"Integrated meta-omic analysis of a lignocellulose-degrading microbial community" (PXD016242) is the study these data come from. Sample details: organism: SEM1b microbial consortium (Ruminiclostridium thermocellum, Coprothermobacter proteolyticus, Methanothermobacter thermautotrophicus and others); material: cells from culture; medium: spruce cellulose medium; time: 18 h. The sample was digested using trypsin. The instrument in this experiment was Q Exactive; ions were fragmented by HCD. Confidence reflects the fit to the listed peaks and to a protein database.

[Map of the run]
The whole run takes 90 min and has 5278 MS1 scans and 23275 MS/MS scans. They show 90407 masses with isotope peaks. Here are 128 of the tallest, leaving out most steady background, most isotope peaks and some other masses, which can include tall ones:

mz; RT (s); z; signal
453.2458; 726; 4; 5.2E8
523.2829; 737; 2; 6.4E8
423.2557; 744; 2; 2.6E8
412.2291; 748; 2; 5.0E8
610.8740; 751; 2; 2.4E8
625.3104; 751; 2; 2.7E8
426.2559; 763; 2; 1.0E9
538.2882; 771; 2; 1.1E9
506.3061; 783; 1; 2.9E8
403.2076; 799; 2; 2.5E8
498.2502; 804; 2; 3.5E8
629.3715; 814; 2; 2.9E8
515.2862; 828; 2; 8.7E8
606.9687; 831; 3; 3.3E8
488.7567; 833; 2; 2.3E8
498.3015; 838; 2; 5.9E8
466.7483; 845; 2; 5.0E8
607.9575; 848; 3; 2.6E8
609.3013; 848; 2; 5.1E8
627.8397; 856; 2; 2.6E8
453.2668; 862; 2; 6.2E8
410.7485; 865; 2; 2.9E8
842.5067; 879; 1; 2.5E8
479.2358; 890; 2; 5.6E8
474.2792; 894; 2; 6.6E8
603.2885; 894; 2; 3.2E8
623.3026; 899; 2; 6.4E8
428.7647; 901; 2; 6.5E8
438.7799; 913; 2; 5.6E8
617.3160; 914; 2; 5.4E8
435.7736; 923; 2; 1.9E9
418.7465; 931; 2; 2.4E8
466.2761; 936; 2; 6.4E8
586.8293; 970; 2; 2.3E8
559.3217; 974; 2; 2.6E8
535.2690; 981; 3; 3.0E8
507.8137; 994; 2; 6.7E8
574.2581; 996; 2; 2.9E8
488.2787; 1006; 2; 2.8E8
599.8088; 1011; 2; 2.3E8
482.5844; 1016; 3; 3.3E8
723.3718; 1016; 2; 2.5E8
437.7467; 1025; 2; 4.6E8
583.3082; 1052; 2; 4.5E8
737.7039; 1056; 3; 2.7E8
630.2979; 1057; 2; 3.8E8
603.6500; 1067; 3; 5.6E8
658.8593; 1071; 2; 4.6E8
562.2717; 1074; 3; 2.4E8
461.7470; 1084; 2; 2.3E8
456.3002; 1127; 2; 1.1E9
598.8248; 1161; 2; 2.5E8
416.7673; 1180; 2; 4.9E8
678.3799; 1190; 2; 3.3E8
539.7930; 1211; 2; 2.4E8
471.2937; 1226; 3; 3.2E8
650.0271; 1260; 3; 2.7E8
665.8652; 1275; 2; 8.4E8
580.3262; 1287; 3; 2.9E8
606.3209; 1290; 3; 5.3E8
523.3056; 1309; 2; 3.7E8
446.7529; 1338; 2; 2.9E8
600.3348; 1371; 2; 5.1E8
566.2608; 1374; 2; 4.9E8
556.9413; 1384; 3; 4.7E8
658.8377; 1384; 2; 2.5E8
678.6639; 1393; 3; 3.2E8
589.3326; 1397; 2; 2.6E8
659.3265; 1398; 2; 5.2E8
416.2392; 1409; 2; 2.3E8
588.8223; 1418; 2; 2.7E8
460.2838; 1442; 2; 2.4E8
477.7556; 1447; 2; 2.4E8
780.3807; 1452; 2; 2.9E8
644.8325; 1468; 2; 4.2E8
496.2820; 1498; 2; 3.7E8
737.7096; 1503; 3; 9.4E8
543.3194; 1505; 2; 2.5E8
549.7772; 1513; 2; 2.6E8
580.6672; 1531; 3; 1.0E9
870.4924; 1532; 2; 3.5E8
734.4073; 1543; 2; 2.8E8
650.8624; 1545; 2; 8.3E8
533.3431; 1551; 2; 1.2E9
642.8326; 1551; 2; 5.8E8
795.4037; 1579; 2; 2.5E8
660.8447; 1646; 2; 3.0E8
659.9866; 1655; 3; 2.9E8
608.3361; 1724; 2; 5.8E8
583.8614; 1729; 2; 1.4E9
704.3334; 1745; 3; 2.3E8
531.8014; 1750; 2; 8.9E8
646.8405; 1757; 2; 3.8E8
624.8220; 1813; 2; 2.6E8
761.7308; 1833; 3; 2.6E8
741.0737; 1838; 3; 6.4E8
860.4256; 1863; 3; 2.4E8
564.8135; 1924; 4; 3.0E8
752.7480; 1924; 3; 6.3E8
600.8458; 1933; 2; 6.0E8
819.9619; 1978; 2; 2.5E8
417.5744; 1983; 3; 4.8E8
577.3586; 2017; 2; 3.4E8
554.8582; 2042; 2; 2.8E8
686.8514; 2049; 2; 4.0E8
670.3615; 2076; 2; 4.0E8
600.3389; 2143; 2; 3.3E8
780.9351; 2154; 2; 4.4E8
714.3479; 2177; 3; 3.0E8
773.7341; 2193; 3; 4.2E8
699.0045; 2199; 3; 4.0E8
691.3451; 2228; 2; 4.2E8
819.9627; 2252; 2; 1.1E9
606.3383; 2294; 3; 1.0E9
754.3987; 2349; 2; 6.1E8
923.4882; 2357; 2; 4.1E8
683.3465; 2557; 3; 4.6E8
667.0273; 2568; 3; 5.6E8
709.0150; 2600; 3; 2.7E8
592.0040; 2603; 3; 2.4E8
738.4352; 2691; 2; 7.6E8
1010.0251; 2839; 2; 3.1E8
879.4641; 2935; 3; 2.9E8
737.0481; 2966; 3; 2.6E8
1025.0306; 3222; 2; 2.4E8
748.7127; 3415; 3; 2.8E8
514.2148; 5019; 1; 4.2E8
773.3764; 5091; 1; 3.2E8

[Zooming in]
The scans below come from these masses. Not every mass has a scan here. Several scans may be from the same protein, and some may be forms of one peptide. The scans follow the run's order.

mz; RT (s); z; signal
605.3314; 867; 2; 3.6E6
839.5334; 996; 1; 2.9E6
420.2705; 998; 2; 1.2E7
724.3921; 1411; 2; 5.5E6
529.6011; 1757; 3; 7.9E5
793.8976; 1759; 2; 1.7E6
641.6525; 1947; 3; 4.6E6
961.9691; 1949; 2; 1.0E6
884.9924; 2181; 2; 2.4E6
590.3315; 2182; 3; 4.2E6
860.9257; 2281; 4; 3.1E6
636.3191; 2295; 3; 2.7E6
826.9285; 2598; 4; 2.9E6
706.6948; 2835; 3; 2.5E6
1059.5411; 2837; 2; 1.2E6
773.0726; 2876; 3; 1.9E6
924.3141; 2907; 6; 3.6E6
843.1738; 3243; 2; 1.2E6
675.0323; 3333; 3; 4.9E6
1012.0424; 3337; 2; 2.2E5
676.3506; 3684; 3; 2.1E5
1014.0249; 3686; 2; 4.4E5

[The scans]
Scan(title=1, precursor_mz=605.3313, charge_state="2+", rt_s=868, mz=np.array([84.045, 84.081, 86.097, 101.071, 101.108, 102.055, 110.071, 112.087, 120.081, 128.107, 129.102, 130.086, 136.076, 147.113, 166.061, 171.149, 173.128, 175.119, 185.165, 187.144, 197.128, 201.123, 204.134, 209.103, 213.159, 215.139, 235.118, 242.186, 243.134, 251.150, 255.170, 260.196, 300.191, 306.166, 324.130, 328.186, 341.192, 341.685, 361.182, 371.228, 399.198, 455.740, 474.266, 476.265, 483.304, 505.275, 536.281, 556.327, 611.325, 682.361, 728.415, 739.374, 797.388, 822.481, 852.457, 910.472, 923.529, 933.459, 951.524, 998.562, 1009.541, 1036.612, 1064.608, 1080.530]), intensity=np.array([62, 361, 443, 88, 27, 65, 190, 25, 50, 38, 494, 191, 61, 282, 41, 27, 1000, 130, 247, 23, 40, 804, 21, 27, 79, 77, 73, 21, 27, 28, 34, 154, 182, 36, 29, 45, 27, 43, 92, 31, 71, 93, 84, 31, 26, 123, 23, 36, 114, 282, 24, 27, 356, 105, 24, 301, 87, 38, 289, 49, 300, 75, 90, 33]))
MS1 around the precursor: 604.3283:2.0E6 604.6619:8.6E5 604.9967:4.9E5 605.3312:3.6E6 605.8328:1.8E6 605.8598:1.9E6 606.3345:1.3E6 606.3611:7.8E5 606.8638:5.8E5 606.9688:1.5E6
Fragment annotation: 175.119: y_1 +R; 361.182: y_3 +GE; 474.266: y_4 +L; 611.325: y_5 +H; 306.166: y_5^2; 682.361: y_6 +A; 341.685: y_6^2; 797.388: y_7 +D; 399.198: y_7^2; 910.472: y_8 +I; 455.740: y_8^2; 1009.541: y_9 +V; 505.275: y_9^2; 201.123: b_2 +TV; 300.191: b_3 +V; 173.128: a_2; 185.165: internal-VI-CO; 209.103: internal-AH; 213.159: internal-VI; 251.150: internal-HL; 324.130: internal-DAH; 328.186: internal-VID; 84.045: imm E-H2O; 86.097: imm L/I; 102.055: imm E; 110.071: imm H; 112.087: imm R-NH3
Best hit: TVVIDAHLGER
Conf.: 0.99
Alternatives: n/a
Protein: Iron-sulfur cluster-binding protein (Cthe_1269, A3DEX2, Acetivibrio thermocellus)

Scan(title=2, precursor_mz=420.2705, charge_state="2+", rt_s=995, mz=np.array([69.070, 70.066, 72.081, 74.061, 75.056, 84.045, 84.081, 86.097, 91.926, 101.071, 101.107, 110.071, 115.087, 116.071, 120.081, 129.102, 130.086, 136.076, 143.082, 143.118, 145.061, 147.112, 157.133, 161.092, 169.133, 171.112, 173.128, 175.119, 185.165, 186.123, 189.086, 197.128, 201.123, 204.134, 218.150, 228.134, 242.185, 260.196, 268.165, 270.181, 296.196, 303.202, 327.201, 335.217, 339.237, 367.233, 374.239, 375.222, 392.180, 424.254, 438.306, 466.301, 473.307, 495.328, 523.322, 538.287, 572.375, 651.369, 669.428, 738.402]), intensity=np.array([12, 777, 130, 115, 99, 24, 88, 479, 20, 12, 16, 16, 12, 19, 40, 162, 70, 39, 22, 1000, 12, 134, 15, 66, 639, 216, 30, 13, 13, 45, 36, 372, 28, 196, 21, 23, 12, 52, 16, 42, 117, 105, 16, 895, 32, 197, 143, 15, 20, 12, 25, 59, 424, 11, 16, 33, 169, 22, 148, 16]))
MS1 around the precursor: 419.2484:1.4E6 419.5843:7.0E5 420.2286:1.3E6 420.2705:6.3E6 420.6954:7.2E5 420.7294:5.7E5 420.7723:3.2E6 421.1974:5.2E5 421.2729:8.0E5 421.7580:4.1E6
Fragment annotation: 147.112: y_1 +K; 204.134: y_2 +G; 303.202: y_3 +V; 374.239: y_4 +A; 473.307: y_5 +V; 572.375: y_6 +V; 669.428: y_7 +P; 335.217: y_7^2; 171.112: b_2 +GI; 268.165: b_3 +P; 367.233: b_4 +V; 466.301: b_5 +V; 129.102: y_1-H2O; 130.086: y_1-NH3; 186.123: y_2-H2O; 143.118: a_2; 339.237: a_4; 438.306: a_5; 169.133: internal-PV-CO; 197.128: internal-PV; 228.134: internal-AVG; 270.181: internal-VVA; 296.196: internal-PVV; 327.201: internal-VAVG; 523.322: internal-PVVAVG; 70.066: imm P; 72.081: imm V; 84.081: imm K-NH3; 86.097: imm L/I; 101.107: imm K
Best hit: GIPVVAVGK
Conf.: 0.99
Alternatives: n/a
Protein: Phosphopentomutase (deoB, B5Y8P0, Coprothermobacter proteolyticus)

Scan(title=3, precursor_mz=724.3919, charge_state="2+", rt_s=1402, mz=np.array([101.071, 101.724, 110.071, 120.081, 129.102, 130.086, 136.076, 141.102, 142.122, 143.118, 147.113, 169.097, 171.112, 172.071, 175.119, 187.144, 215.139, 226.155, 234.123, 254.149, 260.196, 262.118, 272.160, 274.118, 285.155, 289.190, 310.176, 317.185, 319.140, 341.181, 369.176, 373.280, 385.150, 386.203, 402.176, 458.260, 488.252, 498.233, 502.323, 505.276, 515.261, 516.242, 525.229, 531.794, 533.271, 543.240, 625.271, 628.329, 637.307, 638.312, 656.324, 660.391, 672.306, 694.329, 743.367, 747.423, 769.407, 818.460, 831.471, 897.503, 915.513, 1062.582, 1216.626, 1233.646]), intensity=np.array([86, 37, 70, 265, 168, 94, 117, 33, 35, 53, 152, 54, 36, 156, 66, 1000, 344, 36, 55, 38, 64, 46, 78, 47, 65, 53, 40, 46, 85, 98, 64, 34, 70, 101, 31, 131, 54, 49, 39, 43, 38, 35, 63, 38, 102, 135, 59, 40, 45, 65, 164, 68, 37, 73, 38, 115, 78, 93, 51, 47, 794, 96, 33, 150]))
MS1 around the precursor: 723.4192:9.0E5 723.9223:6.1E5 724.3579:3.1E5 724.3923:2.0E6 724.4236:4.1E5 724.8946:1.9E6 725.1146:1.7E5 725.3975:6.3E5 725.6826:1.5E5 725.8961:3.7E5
Fragment annotation: 147.113: y_1 +K; 260.196: y_2 +I; 373.280: y_3 +I; 502.323: y_4 +E; 660.391: y_6 +GT; 747.423: y_7 +S; 818.460: y_8 +A; 915.513: y_9 +P; 458.260: y_9^2; 1062.582: y_10 +F; 531.794: y_10^2; 1233.646: y_12 +GN; 215.139: b_2 +TL; 272.160: b_3 +G; 386.203: b_4 +N; 533.271: b_5 +F; 129.102: y_1-H2O; 130.086: y_1-NH3; 897.503: y_9-H2O; 1216.626: y_12-NH3; 254.149: b_3-H2O; 369.176: b_4-NH3; 515.261: b_5-H2O; 516.242: b_5-NH3; 187.144: a_2; 505.276: a_5; 141.102: internal-PA-CO; 143.118: internal-LG-CO; 169.097: internal-PA; 171.112: internal-LG; 172.071: internal-GN; 234.123: internal-NF-CO; 262.118: internal-NF; 285.155: internal-LGN; 319.140: internal-GNF; 543.240: internal-PASGTE; 120.081: imm F
Best hit: TLGNFPASGTEIIK
Conf.: 0.99
Alternatives: n/a
Protein: Phosphopentomutase (deoB, B5Y8P0, Coprothermobacter proteolyticus)

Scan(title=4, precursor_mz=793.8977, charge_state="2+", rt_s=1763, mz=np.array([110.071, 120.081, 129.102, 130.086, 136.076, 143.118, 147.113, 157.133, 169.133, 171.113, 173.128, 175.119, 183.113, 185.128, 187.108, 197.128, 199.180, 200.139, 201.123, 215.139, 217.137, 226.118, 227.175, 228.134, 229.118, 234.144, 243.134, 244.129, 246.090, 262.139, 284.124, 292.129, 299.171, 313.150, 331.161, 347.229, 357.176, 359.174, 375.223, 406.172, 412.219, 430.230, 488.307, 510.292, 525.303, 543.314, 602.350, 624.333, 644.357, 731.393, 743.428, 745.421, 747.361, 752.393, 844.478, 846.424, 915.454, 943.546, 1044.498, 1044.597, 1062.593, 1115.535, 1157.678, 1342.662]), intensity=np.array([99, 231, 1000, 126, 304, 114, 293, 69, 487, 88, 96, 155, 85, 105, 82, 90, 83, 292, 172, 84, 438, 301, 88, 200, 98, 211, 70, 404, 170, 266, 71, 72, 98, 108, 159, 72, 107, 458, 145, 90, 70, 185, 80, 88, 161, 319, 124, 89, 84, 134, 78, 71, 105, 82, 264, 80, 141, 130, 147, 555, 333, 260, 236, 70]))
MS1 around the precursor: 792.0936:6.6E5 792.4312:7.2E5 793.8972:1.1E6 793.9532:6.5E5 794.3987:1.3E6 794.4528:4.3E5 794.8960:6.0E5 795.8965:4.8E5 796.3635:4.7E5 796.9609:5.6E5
Fragment annotation: 147.113: y_1 +K; 234.144: y_2 +S; 347.229: y_3 +I; 510.292: y_4 +Y; 624.333: y_5 +N; 752.393: y_6 +Q; 915.454: y_7 +Y; 1044.498: y_8 +E; 1115.535: y_9 +A; 1342.662: y_11 +NL; 359.174: b_3 +LMN; 129.102: y_1-H2O; 130.086: y_1-NH3; 217.137: a_2; 299.171: internal-NLA; 406.172: internal-YQN; 136.076: imm Y
Best hit: LMNLAEYQNYISK
Conf.: 0.99
Alternatives: n/a
Protein: Iron-sulfur cluster-binding protein (Cthe_1269, A3DEX2, Acetivibrio thermocellus)

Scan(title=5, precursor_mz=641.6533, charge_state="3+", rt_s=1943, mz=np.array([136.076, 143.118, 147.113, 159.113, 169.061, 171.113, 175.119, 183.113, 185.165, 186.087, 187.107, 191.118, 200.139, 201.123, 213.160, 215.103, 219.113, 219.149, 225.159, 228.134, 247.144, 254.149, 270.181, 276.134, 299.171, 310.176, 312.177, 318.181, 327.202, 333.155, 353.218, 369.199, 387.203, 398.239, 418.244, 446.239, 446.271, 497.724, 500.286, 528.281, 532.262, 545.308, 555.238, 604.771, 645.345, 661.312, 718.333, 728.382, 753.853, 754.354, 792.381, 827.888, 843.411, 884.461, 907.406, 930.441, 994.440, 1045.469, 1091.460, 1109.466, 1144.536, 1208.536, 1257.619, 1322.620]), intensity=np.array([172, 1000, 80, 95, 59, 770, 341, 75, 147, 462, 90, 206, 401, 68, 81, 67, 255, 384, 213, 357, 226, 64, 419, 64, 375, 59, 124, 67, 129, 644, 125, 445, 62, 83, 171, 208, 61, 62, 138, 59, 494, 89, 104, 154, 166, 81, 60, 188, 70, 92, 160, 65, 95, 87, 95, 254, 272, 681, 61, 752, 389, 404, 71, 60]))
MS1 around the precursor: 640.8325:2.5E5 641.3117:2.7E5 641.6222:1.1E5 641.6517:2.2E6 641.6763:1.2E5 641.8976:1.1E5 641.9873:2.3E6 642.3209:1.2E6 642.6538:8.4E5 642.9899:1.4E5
Fragment annotation: 175.119: y_1 +R; 312.177: y_2 +H; 369.199: y_3 +G; 532.262: y_4 +Y; 645.345: y_5 +I; 792.381: y_6 +M[Oxidation]; 907.406: y_7 +D; 994.440: y_8 +S; 497.724: y_8^2; 1109.466: y_9 +D; 555.238: y_9^2; 1208.536: y_10 +V; 604.771: y_10^2; 661.312: y_11^2 +L; 718.333: y_12^2 +N; 753.853: y_13^2 +A; 171.113: b_2 +GL; 270.181: b_3 +V; 728.382: y_6-CH4SO; 843.411: y_7-CH4SO; 930.441: y_8-CH4SO; 1045.469: y_9-CH4SO; 1091.460: y_9-H2O; 1144.536: y_10-CH4SO; 1257.619: y_11-CH4SO; 143.118: a_2; 185.165: internal-LV-CO; 186.087: internal-AN; 187.107: internal-VD-CO; 191.118: internal-FA-CO; 200.139: internal-NL-CO; 213.160: internal-LV; 215.103: internal-VD; 219.113: internal-FA; 219.149: internal-VF-CO; 228.134: internal-NL; 247.144: internal-VF; 299.171: internal-ANL; 318.181: internal-VFA; 327.202: internal-NLV; 333.155: internal-FAN; 398.239: internal-ANLV; 446.239: internal-FANL; 136.076: imm Y; 754.354: y_13^2 isotope
Best hit: GLVFANLVDSDM[Oxidation]IYGHR
Conf.: 0.99
Alternatives: n/a
Protein: Phosphopentomutase (deoB, B5Y8P0, Coprothermobacter proteolyticus)

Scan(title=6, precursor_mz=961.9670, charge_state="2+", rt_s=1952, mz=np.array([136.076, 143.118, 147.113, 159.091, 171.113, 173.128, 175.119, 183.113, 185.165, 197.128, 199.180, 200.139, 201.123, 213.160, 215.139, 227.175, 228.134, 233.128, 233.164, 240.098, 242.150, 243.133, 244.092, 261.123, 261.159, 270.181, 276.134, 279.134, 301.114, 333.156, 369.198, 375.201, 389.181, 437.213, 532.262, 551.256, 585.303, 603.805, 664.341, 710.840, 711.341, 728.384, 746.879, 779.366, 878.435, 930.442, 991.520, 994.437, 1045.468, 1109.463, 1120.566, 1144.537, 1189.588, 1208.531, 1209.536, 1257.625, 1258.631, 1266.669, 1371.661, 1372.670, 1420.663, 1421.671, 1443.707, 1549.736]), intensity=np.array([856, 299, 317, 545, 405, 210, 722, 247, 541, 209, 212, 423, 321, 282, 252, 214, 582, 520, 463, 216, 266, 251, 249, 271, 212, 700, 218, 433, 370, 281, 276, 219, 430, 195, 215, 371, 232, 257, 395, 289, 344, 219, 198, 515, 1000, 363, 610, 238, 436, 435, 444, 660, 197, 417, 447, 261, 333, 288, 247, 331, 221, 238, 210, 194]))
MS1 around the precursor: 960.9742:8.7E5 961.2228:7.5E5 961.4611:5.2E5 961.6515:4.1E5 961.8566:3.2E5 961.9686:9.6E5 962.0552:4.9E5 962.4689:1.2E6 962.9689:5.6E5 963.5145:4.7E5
The same neutral mass as scan 5, in a different charge state and at about the same time. Recurring here: that scan's b_2, b_3, y_1, y_3, y_4, y_8, y_9 and y_10.
Fragment annotation: 175.119: y_1 +R; 369.198: y_3 +GH; 532.262: y_4 +Y; 994.437: y_8; 1109.463: y_9 +D; 1208.531: y_10 +V; 171.113: b_2 +GL; 270.181: b_3 +V; 728.384: y_6-CH4SO; 930.442: y_8-CH4SO; 1045.468: y_9-CH4SO; 1144.537: y_10-CH4SO; 1257.625: y_11-CH4SO; 1371.661: y_12-CH4SO; 585.303: b_6-NH3; 143.118: a_2; 333.156: internal-FAN; 136.076: imm Y; 1209.536: y_10 isotope; 1258.631: y_11-CH4SO isotope; 1372.670: y_12-CH4SO isotope
Best hit: GLVFANLVDSDM[Oxidation]IYGHR
Conf.: 0.90
Alternatives: n/a
Protein: Phosphopentomutase (deoB, B5Y8P0, Coprothermobacter proteolyticus)

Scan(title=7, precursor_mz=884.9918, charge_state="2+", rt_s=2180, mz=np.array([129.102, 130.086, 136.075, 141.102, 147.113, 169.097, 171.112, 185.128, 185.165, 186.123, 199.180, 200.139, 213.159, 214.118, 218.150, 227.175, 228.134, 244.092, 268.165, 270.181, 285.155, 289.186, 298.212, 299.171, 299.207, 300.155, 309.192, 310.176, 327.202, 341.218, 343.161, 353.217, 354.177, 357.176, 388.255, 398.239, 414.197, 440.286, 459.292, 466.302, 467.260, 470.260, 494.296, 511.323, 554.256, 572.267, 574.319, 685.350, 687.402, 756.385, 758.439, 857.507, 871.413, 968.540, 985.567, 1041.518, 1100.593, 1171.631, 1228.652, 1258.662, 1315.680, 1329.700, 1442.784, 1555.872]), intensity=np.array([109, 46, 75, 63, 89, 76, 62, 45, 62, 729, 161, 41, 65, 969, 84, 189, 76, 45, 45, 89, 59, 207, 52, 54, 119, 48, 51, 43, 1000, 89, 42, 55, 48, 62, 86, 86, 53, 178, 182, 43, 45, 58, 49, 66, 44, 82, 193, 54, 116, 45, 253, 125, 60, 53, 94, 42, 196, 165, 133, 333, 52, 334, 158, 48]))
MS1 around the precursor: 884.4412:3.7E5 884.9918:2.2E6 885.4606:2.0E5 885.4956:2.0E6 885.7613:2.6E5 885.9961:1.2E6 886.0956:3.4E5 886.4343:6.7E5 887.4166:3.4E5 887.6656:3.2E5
Fragment annotation: 147.113: y_1 +K; 218.150: y_2 +A; 289.186: y_3 +A; 388.255: y_4 +V; 459.292: y_5 +A; 574.319: y_6 +D; 687.402: y_7 +I; 758.439: y_8 +A; 857.507: y_9 +V; 985.567: y_10 +Q; 1100.593: y_11 +D; 1171.631: y_12 +A; 1258.662: y_13 +S; 1329.700: y_14 +A; 1442.784: y_15 +L; 1555.872: y_16 +L; 214.118: b_2 +NV; 327.202: b_3 +L; 440.286: b_4 +L; 511.323: b_5 +A; 129.102: y_1-H2O; 130.086: y_1-NH3; 200.139: y_2-H2O; 968.540: y_10-NH3; 309.192: b_3-H2O; 310.176: b_3-NH3; 494.296: b_5-NH3; 186.123: a_2; 299.207: a_3; 171.112: internal-VA; 185.128: internal-LA; 185.165: internal-VL-CO; 199.180: internal-LL-CO; 213.159: internal-VL; 227.175: internal-LL; 228.134: internal-QV; 244.092: internal-DQ; 298.212: internal-LLA; 299.171: internal-QVA; 300.155: internal-AID; 343.161: internal-DQV; 357.176: internal-DAVA; 414.197: internal-ADQV
Best hit: NVLLASADQVAIDAVAAK
Conf.: 0.99
Alternatives: n/a
Protein: Iron-sulfur cluster-binding protein (Cthe_1269, A3DEX2, Acetivibrio thermocellus)

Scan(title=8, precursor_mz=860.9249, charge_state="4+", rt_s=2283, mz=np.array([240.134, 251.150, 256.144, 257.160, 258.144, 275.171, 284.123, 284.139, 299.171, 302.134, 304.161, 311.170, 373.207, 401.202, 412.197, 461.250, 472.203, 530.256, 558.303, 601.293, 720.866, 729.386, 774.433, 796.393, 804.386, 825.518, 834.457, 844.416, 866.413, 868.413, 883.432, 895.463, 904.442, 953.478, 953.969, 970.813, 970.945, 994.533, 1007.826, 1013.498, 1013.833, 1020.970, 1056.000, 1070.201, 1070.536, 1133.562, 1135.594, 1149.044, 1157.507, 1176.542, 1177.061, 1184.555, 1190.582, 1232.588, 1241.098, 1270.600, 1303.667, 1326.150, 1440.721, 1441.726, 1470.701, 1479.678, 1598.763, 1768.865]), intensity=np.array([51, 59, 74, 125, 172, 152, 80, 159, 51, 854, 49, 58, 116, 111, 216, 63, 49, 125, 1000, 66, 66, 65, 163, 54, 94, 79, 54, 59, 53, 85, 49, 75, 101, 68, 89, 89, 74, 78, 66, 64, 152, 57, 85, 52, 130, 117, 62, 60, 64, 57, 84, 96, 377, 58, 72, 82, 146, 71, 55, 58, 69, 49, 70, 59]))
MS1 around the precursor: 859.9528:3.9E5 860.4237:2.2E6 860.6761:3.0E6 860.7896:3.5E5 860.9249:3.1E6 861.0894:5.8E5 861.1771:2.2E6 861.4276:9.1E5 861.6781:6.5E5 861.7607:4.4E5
Fragment annotation: 275.171: y_2 +QK; 461.250: y_3 +W; 558.303: y_4 +P; 834.457: y_6 +YI; 1133.562: y_9 +PSD; 1190.582: y_10 +G; 1303.667: y_11 +I; 1440.721: y_12 +H; 720.866: y_12^2; 804.386: y_20^3; 1270.600: y_21^2 +E; 866.413: y_22^3 +G; 970.813: y_25^3 +SIL; 1013.498: y_26^3 +Q; 1070.201: y_28^3 +AV; 302.134: b_3 +TEA; 401.202: b_4 +V; 257.160: y_2-H2O; 258.144: y_2-NH3; 284.123: b_3-H2O; 373.207: a_4; 251.150: internal-IH; 256.144: internal-PW-CO; 284.139: internal-PW; 299.171: internal-AVQ; 412.197: internal-PWQ; 472.203: internal-DENI; 1013.833: y_26^3 isotope; 1070.536: y_28^3 isotope; 1441.726: y_12 isotope
Best hit: TEAVQSILGEDRLDDENIHIGPSDYIPWQK as its M+2 isotope
Conf.: 0.85
Alternatives: TEAVQSILGEDRLDDEN[Deamidated]IHIGPSDYIPWQK as its M+1 isotope (confidence 0.10)
The 1 Da shift has two readings: isotope or deamidation.
Protein: Inositol-3-phosphate synthase (DNK57_05655, A0A842YPJ7, Methanothermobacter thermautotrophicus)

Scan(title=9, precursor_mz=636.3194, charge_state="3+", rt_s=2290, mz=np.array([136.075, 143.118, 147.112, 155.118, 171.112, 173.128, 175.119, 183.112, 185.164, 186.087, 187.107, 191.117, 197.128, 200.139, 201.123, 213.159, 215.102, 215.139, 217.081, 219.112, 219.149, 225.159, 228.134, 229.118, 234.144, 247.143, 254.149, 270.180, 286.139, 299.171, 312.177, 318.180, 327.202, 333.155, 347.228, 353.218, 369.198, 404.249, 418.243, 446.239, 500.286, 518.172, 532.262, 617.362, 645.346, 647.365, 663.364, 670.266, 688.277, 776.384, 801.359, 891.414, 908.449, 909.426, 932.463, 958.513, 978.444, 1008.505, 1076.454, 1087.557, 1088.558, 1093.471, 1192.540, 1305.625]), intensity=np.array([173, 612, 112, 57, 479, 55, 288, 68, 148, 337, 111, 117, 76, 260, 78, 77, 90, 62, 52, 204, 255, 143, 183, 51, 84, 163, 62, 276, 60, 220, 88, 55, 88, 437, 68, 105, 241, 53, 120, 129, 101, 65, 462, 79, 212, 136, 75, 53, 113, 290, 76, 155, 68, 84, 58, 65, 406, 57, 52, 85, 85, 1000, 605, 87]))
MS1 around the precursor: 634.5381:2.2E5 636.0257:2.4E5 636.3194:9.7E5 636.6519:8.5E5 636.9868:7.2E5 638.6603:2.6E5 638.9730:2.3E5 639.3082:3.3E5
Against scan 6, the neutral mass is about 15.98 Da lighter. Recurring here: scan 6's b_2, b_3, y_1, y_3 and y_4. Moved by the same mass: that scan's y_8 to 978.444, y_9 to 1093.471, y_10 to 1192.540.
Fragment annotation: 175.119: y_1 +R; 312.177: y_2 +H; 369.198: y_3 +G; 532.262: y_4 +Y; 645.346: y_5 +I; 776.384: y_6 +M; 891.414: y_7 +D; 978.444: y_8 +S; 1093.471: y_9 +D; 1192.540: y_10 +V; 1305.625: y_11 +L; 171.112: b_2 +GL; 270.180: b_3 +V; 1076.454: y_9-NH3; 143.118: a_2; 185.164: internal-LV-CO; 186.087: internal-AN; 187.107: internal-VD-CO; 191.117: internal-FA-CO; 200.139: internal-NL-CO; 213.159: internal-LV; 215.102: internal-VD; 219.112: internal-FA; 219.149: internal-VF-CO; 228.134: internal-NL; 247.143: internal-VF; 299.171: internal-ANL; 318.180: internal-VFA; 327.202: internal-NLV; 333.155: internal-FAN; 446.239: internal-FANL; 136.075: imm Y
Best hit: GLVFANLVDSDMIYGHR
Conf.: 0.99
Alternatives: n/a
Protein: Phosphopentomutase (deoB, B5Y8P0, Coprothermobacter proteolyticus)

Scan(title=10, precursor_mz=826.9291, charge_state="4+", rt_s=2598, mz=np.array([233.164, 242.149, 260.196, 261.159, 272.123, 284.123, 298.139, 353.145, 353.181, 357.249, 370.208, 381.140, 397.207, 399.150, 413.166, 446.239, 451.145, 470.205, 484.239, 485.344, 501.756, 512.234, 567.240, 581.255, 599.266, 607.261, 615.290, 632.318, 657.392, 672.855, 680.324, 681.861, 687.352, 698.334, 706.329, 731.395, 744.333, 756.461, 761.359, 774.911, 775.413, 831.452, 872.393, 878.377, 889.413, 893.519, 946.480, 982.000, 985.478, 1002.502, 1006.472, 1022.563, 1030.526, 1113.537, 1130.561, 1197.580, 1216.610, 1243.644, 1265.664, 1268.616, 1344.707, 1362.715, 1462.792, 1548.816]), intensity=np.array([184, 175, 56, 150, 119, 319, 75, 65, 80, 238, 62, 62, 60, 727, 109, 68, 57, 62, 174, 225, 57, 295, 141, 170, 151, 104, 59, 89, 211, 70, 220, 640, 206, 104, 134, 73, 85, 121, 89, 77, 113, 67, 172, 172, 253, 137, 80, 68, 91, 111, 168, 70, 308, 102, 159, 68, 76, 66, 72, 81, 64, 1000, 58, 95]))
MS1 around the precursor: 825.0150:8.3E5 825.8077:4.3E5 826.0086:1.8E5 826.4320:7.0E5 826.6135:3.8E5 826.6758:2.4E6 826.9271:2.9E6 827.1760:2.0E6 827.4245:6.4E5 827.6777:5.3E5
Fragment annotation: 260.196: y_2 +LK; 357.249: y_3 +P; 485.344: y_4 +K; 657.392: y_6 +GD; 756.461: y_7 +V; 893.519: y_8 +H; 1022.563: y_9 +E; 1265.664: y_11 +GW; 1362.715: y_12 +P; 681.861: y_12^2; 731.395: y_13^2 +V; 1548.816: y_14 +S; 774.911: y_14^2; 831.452: y_15^2 +L; 946.480: y_17^2 +DD; 982.000: y_18^2 +A; 1030.526: y_19^2 +P; 687.352: y_19^3; 261.159: b_2 +LF; 446.239: b_4 +AN; 632.318: b_5 +W; 761.359: b_6 +E; 889.413: b_7 +Q; 1002.502: b_8 +L; 1130.561: b_9 +Q; 1243.644: b_10 +L; 1344.707: y_12-H2O; 672.855: y_12-H2O^2; 615.290: b_5-NH3; 744.333: b_6-NH3; 872.393: b_7-NH3; 985.478: b_8-NH3; 1113.537: b_9-NH3; 233.164: a_2; 242.149: internal-QL; 272.123: internal-VGD; 284.123: internal-PAD; 370.208: internal-QLQ; 397.207: internal-LPAD; 399.150: internal-PADD; 470.205: internal-PGWE; 512.234: internal-PADDL; 599.266: internal-PADDLS; 607.261: internal-PGWEH; 706.329: internal-PGWEHV; 775.413: y_14^2 isotope
Best hit: LFANWEQLQLPADDLSVPGWEHVGDKPLK as its M+2 isotope
Conf.: 0.99
Alternatives: n/a
Protein: Iron-sulfur cluster-binding protein (Cthe_1269, A3DEX2, Acetivibrio thermocellus)

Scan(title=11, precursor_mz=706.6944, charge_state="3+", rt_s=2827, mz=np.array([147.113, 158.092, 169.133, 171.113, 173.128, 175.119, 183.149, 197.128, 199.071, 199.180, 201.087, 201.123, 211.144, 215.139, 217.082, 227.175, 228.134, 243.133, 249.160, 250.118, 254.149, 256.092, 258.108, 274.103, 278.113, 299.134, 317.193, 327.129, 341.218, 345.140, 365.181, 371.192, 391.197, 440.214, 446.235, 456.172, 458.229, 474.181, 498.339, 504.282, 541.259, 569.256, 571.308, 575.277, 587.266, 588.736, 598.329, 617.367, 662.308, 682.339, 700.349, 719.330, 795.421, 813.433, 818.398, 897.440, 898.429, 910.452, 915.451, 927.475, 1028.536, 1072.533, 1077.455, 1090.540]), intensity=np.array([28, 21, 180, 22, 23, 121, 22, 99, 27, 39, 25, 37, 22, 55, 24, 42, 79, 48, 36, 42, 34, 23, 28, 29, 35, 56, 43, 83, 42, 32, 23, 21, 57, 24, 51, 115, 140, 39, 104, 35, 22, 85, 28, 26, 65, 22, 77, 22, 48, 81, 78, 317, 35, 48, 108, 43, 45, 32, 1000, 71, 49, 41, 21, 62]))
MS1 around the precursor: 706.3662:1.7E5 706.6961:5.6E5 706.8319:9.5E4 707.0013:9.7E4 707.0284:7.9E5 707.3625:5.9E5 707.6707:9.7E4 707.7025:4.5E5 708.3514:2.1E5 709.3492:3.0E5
Fragment annotation: 175.119: y_1 +R; 317.193: y_3 +AA; 446.235: y_4 +E; 575.277: y_5 +E; 662.308: y_6 +S; 719.330: y_7 +G; 818.398: y_8 +V; 915.451: y_9 +P; 458.229: y_9^2; 1028.536: y_10 +L; 217.082: b_2 +ES; 274.103: b_3 +G; 345.140: b_4 +A; 474.181: b_5 +E; 587.266: b_6 +I; 700.349: b_7 +L; 813.433: b_8 +L; 927.475: b_9 +N; 1090.540: b_10 +Y; 158.092: y_1-NH3; 897.440: y_9-H2O; 898.429: y_9-NH3; 199.071: b_2-H2O; 256.092: b_3-H2O; 327.129: b_4-H2O; 456.172: b_5-H2O; 569.256: b_6-H2O; 682.339: b_7-H2O; 795.421: b_8-H2O; 910.452: b_9-NH3; 1072.533: b_10-H2O; 169.133: internal-PV-CO; 183.149: internal-LP-CO; 197.128: internal-PV; 199.180: internal-IL-CO; 201.087: internal-AE; 211.144: internal-LP; 215.139: internal-EI-CO; 227.175: internal-IL; 228.134: internal-LN; 243.133: internal-EI; 250.118: internal-NY-CO; 254.149: internal-PVG; 258.108: internal-GAE; 278.113: internal-NY; 341.218: internal-LLN; 371.192: internal-GAEI; 391.197: internal-LNY; 504.282: internal-LLNY
Best hit: ESGAEILLNYLPVGSEEAAR
Conf.: 0.99
Alternatives: n/a
Protein: Inositol-3-phosphate synthase (DNK57_05655, A0A842YPJ7, Methanothermobacter thermautotrophicus)

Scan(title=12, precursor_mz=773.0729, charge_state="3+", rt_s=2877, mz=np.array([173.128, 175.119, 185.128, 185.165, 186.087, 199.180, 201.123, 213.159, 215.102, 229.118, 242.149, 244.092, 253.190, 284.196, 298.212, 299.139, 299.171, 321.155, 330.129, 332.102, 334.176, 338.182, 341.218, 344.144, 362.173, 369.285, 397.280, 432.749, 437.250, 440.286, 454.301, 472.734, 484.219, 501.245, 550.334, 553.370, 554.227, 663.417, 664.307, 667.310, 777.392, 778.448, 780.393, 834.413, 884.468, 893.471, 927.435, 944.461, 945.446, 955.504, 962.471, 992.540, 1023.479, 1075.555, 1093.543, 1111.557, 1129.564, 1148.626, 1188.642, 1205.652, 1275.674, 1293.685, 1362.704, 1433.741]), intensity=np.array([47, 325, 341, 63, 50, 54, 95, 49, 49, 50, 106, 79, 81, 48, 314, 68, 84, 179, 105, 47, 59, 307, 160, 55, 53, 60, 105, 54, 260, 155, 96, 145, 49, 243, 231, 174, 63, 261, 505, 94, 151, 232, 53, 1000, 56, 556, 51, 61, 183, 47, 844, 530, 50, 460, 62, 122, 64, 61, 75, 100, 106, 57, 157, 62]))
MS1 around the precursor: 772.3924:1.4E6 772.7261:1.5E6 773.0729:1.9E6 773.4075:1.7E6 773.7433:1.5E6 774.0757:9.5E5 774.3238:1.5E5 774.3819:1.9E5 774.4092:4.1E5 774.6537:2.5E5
Fragment annotation: 175.119: y_1 +R; 338.182: y_2 +Y; 501.245: y_3 +Y; 664.307: y_4 +Y; 777.392: y_5 +I; 834.413: y_6 +G; 962.471: y_7 +Q; 1075.555: y_8 +I; 1188.642: y_9 +L; 1275.674: y_10 +S; 1362.704: y_11 +S; 1433.741: y_12 +A; 185.128: b_2 +IA; 298.212: b_3 +I; 397.280: b_4 +V; 454.301: b_5 +G; 553.370: b_6 +V; 884.468: b_9 +GNC[Carbamidomethyl]; 955.504: b_10 +A; 1129.564: b_12 +SS; 321.155: y_2-NH3; 484.219: y_3-NH3; 945.446: y_7-NH3; 1111.557: b_12-H2O; 369.285: a_4; 173.128: internal-SL-CO; 185.165: internal-IV-CO; 186.087: internal-QG; 201.123: internal-SL; 213.159: internal-IV; 242.149: internal-IQ; 284.196: internal-AIV; 299.171: internal-IQG; 332.102: internal-GNC[Carbamidomethyl]; 334.176: internal-GIY; 341.218: internal-AIVG
Best hit: IAIVGVGNC[Carbamidomethyl]ASSLIQGIYYYR
Conf.: 0.99
Alternatives: n/a
Protein: Inositol-3-phosphate synthase (DNK57_05655, A0A842YPJ7, Methanothermobacter thermautotrophicus)
Likely co-fragmented peptide: AAYTM[Oxidation]LLNESGGVVDDLIVYR (3+, m/z 772.39): 437.250: y_3; 550.334: y_4; 554.227: b_5; 663.417: y_5; 667.310: b_6; 778.448: y_6; 780.393: b_7; 893.471: y_7; 992.540: y_8; 1023.479: b_9; 1148.626: y_10; 1205.652: y_11

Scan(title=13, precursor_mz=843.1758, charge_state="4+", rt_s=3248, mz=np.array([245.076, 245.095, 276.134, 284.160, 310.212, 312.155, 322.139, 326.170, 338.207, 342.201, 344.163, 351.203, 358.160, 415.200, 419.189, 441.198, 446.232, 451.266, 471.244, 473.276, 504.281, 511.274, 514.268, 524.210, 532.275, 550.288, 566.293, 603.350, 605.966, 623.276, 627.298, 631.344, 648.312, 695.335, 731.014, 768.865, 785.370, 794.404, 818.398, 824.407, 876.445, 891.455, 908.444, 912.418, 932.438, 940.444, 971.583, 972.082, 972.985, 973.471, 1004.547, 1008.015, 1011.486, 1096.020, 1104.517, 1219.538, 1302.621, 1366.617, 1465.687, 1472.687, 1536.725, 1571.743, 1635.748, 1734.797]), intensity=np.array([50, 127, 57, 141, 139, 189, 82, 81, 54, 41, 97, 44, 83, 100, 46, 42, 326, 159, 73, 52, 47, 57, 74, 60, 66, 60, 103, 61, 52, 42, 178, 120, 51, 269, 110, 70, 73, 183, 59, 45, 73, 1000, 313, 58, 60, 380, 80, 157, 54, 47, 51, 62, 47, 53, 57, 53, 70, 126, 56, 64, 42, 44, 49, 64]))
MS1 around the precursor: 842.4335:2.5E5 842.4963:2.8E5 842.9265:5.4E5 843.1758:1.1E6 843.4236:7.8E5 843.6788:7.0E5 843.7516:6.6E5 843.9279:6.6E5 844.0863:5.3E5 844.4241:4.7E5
Fragment annotation: 451.266: y_3 +LYR; 566.293: y_4 +D; 695.335: y_5 +E; 891.455: y_7 +PV; 446.232: y_7^2; 1004.547: y_8 +I; 1008.015: y_17^2; 322.139: b_3 +TGY; 419.189: b_4 +P; 532.275: b_5 +I; 631.344: b_6 +V; 794.404: b_7 +Y; 514.268: b_5-H2O; 504.281: a_5; 603.350: a_6; 310.212: internal-PIV; 326.170: internal-PVE; 358.160: internal-EDL; 441.198: internal-PVED; 473.276: internal-YPIV
Best hit: TGYPIVYTSADSVFQIAAHEDVIPVEDLYR as its M+1 isotope
Conf.: 0.90
Alternatives: n/a
Protein: Phosphopentomutase (deoB, B5Y8P0, Coprothermobacter proteolyticus)

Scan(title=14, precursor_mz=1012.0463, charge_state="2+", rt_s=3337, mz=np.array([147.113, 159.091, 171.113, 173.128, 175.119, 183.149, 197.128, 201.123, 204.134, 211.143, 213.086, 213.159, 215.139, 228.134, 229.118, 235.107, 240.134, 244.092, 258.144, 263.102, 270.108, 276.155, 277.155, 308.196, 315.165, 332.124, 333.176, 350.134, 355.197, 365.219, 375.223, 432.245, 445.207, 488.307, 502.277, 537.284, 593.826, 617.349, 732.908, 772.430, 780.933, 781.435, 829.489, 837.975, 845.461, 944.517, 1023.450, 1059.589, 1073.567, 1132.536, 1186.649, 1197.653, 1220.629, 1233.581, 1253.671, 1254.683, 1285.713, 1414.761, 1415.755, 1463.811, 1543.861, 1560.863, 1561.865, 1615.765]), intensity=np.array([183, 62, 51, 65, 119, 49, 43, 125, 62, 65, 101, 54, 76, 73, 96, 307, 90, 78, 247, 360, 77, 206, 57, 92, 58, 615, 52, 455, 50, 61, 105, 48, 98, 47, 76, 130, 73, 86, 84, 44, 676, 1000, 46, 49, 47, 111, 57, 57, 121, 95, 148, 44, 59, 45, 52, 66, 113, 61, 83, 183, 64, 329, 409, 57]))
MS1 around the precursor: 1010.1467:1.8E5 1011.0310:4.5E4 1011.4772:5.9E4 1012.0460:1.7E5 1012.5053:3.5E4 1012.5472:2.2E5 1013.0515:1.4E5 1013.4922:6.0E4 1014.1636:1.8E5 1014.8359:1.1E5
Fragment annotation: 147.113: y_1 +K; 276.155: y_2 +E; 375.223: y_3 +V; 488.307: y_4 +L; 617.349: y_5 +E; 845.461: y_7 +LD; 1059.589: y_9 +TI; 1253.671: y_11 +GH; 1463.811: y_13 +PL; 1560.863: y_14 +P; 780.933: y_14^2; 263.102: b_2 +DF; 350.134: b_3 +S; 258.144: y_2-H2O; 332.124: b_3-H2O; 445.207: b_4-H2O; 235.107: a_2; 171.113: internal-LG; 173.128: internal-SL-CO; 183.149: internal-LP-CO; 197.128: internal-TI-H2O; 201.123: internal-SL; 211.143: internal-LP; 213.159: internal-LV; 215.139: internal-TI; 229.118: internal-LD; 308.196: internal-LPP; 365.219: internal-PPLG; 502.277: internal-PPLGH; 781.435: y_14^2 isotope; 1254.683: y_11 isotope; 1561.865: y_14 isotope
Best hit: DFSLPPLGHTILDELVEK
Conf.: 0.99
Alternatives: n/a
Protein: Phosphopentomutase (deoB, B5Y8P0, Coprothermobacter proteolyticus)

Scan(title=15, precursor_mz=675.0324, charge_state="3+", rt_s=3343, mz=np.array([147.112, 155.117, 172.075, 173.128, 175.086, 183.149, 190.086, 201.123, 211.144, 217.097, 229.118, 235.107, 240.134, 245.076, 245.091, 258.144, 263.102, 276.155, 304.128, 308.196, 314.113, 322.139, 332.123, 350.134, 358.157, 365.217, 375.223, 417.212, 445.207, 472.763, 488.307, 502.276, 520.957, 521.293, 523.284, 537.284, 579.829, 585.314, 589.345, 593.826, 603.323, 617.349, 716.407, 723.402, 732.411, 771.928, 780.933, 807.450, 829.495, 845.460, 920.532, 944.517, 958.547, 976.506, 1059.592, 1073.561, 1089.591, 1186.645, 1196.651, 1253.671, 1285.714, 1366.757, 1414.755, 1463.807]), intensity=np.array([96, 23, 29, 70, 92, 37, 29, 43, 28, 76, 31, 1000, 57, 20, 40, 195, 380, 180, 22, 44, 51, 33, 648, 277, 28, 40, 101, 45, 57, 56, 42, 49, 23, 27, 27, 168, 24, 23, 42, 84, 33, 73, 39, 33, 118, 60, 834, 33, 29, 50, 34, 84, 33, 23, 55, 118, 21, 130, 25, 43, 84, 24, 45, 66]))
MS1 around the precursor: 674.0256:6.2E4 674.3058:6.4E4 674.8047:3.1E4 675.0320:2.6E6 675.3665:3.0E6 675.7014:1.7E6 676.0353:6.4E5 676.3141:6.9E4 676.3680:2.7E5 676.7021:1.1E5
The same neutral mass as scan 14, at another charge and at about the same time. The peaks in common include that scan's y_3, y_4, y_5, y_7, y_9, y_11, y_13 and y_14^2.
Fragment annotation: 147.112: y_1 +K; 276.155: y_2 +E; 375.223: y_3 +V; 488.307: y_4 +L; 617.349: y_5 +E; 845.460: y_7 +LD; 958.547: y_8 +I; 1059.592: y_9 +T; 1196.651: y_10 +H; 1253.671: y_11 +G; 1366.757: y_12 +L; 1463.807: y_13 +P; 732.411: y_13^2; 780.933: y_14^2 +P; 263.102: b_2 +DF; 350.134: b_3 +S; 258.144: y_2-H2O; 521.293: y_9-H2O^2; 723.402: y_13-H2O^2; 771.928: y_14-H2O^2; 245.091: b_2-H2O; 332.123: b_3-H2O; 445.207: b_4-H2O; 235.107: a_2; 322.139: a_3; 173.128: internal-SL-CO; 183.149: internal-LP-CO; 201.123: internal-SL; 211.144: internal-LP; 229.118: internal-LD; 245.076: internal-DE; 308.196: internal-LPP; 358.157: internal-LDE; 365.217: internal-PPLG; 502.276: internal-PPLGH; 603.323: internal-PPLGHT
Best hit: DFSLPPLGHTILDELVEK
Conf.: 0.99
Alternatives: n/a
Protein: Phosphopentomutase (deoB, B5Y8P0, Coprothermobacter proteolyticus)

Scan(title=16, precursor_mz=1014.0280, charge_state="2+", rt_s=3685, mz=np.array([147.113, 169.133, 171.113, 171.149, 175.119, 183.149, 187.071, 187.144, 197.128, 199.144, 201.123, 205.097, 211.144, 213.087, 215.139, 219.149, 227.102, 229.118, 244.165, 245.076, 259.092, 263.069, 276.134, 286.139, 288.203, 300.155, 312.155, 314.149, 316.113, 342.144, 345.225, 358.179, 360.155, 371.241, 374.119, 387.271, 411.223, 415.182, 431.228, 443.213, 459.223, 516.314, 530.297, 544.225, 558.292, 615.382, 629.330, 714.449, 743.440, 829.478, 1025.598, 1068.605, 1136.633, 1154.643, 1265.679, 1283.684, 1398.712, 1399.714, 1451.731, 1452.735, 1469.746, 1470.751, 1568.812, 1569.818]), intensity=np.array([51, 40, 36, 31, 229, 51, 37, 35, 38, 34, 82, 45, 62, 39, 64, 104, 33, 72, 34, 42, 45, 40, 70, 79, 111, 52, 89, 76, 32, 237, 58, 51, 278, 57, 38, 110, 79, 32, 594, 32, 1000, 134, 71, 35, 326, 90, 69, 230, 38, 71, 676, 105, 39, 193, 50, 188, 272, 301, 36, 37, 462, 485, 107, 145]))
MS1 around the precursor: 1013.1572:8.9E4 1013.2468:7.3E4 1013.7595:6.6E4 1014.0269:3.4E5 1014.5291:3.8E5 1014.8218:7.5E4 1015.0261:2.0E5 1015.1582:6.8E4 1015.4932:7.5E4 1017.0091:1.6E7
Fragment annotation: 175.119: y_1 +R; 288.203: y_2 +L; 387.271: y_3 +V; 516.314: y_4 +E; 615.382: y_5 +V; 714.449: y_6 +V; 829.478: y_7 +D; 1025.598: y_9 +PV; 1154.643: y_10 +E; 1283.684: y_11 +E; 1398.712: y_12 +D; 1469.746: y_13 +A; 1568.812: y_14 +V; 213.087: b_2 +[Gln->pyro-Glu]-QT; 360.155: b_3 +F; 459.223: b_4 +V; 558.292: b_5 +V; 629.330: b_6 +A; 1136.633: y_10-H2O; 1265.679: y_11-H2O; 1451.731: y_13-H2O; 342.144: b_3-H2O; 431.228: a_4; 530.297: a_5; 169.133: internal-PV-CO; 171.113: internal-VA; 171.149: internal-VV-CO; 187.071: internal-AD; 197.128: internal-PV; 199.144: internal-VV; 201.123: internal-VE-CO; 227.102: internal-EP; 229.118: internal-VE; 245.076: internal-DE; 259.092: internal-EE; 286.139: internal-VAD; 312.155: internal-PVD; 316.113: internal-ADE; 374.119: internal-DEE; 411.223: internal-PVDV; 415.182: internal-VADE; 443.213: internal-DVVE; 1399.714: y_12 isotope; 1452.735: y_13-H2O isotope; 1470.751: y_13 isotope; 1569.818: y_14 isotope
Best hit: [Gln->pyro-Glu]-QTFVVADEEPVDVVEVLR
Conf.: 0.90
Alternatives: n/a
Protein: Inositol-3-phosphate synthase (DNK57_05655, A0A842YPJ7, Methanothermobacter thermautotrophicus)

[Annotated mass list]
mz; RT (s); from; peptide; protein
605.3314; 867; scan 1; TVVIDAHLGER; Iron-sulfur cluster-binding protein (A3DEX2)
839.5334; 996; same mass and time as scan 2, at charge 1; GIPVVAVGK; deoB
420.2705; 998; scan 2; GIPVVAVGK; deoB
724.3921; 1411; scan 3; TLGNFPASGTEIIK; deoB
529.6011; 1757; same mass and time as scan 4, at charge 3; LMNLAEYQNYISK; Iron-sulfur cluster-binding protein (A3DEX2)
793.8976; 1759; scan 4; LMNLAEYQNYISK; Iron-sulfur cluster-binding protein (A3DEX2)
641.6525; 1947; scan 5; GLVFANLVDSDM[Oxidation]IYGHR; deoB
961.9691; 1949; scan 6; GLVFANLVDSDM[Oxidation]IYGHR; deoB
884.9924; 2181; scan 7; NVLLASADQVAIDAVAAK; Iron-sulfur cluster-binding protein (A3DEX2)
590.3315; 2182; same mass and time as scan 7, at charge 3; NVLLASADQVAIDAVAAK; Iron-sulfur cluster-binding protein (A3DEX2)
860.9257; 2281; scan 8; TEAVQSILGEDRLDDENIHIGPSDYIPWQK as its M+2 isotope; Inositol-3-phosphate synthase (A0A842YPJ7)
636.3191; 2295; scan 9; GLVFANLVDSDMIYGHR; deoB
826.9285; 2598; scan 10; LFANWEQLQLPADDLSVPGWEHVGDKPLK as its M+2 isotope; Iron-sulfur cluster-binding protein (A3DEX2)
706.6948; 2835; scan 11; ESGAEILLNYLPVGSEEAAR; Inositol-3-phosphate synthase (A0A842YPJ7)
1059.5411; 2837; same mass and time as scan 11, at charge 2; ESGAEILLNYLPVGSEEAAR; Inositol-3-phosphate synthase (A0A842YPJ7)
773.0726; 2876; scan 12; IAIVGVGNC[Carbamidomethyl]ASSLIQGIYYYR; Inositol-3-phosphate synthase (A0A842YPJ7)
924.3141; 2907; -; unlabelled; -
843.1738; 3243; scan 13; TGYPIVYTSADSVFQIAAHEDVIPVEDLYR as its M+1 isotope; deoB
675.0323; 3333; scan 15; DFSLPPLGHTILDELVEK; deoB
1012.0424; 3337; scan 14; DFSLPPLGHTILDELVEK; deoB
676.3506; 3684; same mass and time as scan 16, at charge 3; [Gln->pyro-Glu]-QTFVVADEEPVDVVEVLR; Inositol-3-phosphate synthase (A0A842YPJ7)
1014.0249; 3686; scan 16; [Gln->pyro-Glu]-QTFVVADEEPVDVVEVLR; Inositol-3-phosphate synthase (A0A842YPJ7)

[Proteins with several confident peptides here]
- Scans 1, 4, 7 and 10: 4 peptides of Iron-sulfur cluster-binding protein (Cthe_1269, A3DEX2, Acetivibrio thermocellus). These scans cover residues 22-34, 84-94, 233-250 and 363-391 of its 427 residues.
- Scans 2, 3, 5, 6, 9, 13, 14 and 15: 5 peptides of Phosphopentomutase (deoB, B5Y8P0, Coprothermobacter proteolyticus). These scans cover residues 123-136, 145-174, 212-238 and 275-291 of its 393 residues.
- Scans 8, 11, 12 and 16: 4 peptides of Inositol-3-phosphate synthase (DNK57_05655, A0A842YPJ7, Methanothermobacter thermautotrophicus). These scans cover residues 6-26, 111-148 and 246-275 of its 365 residues.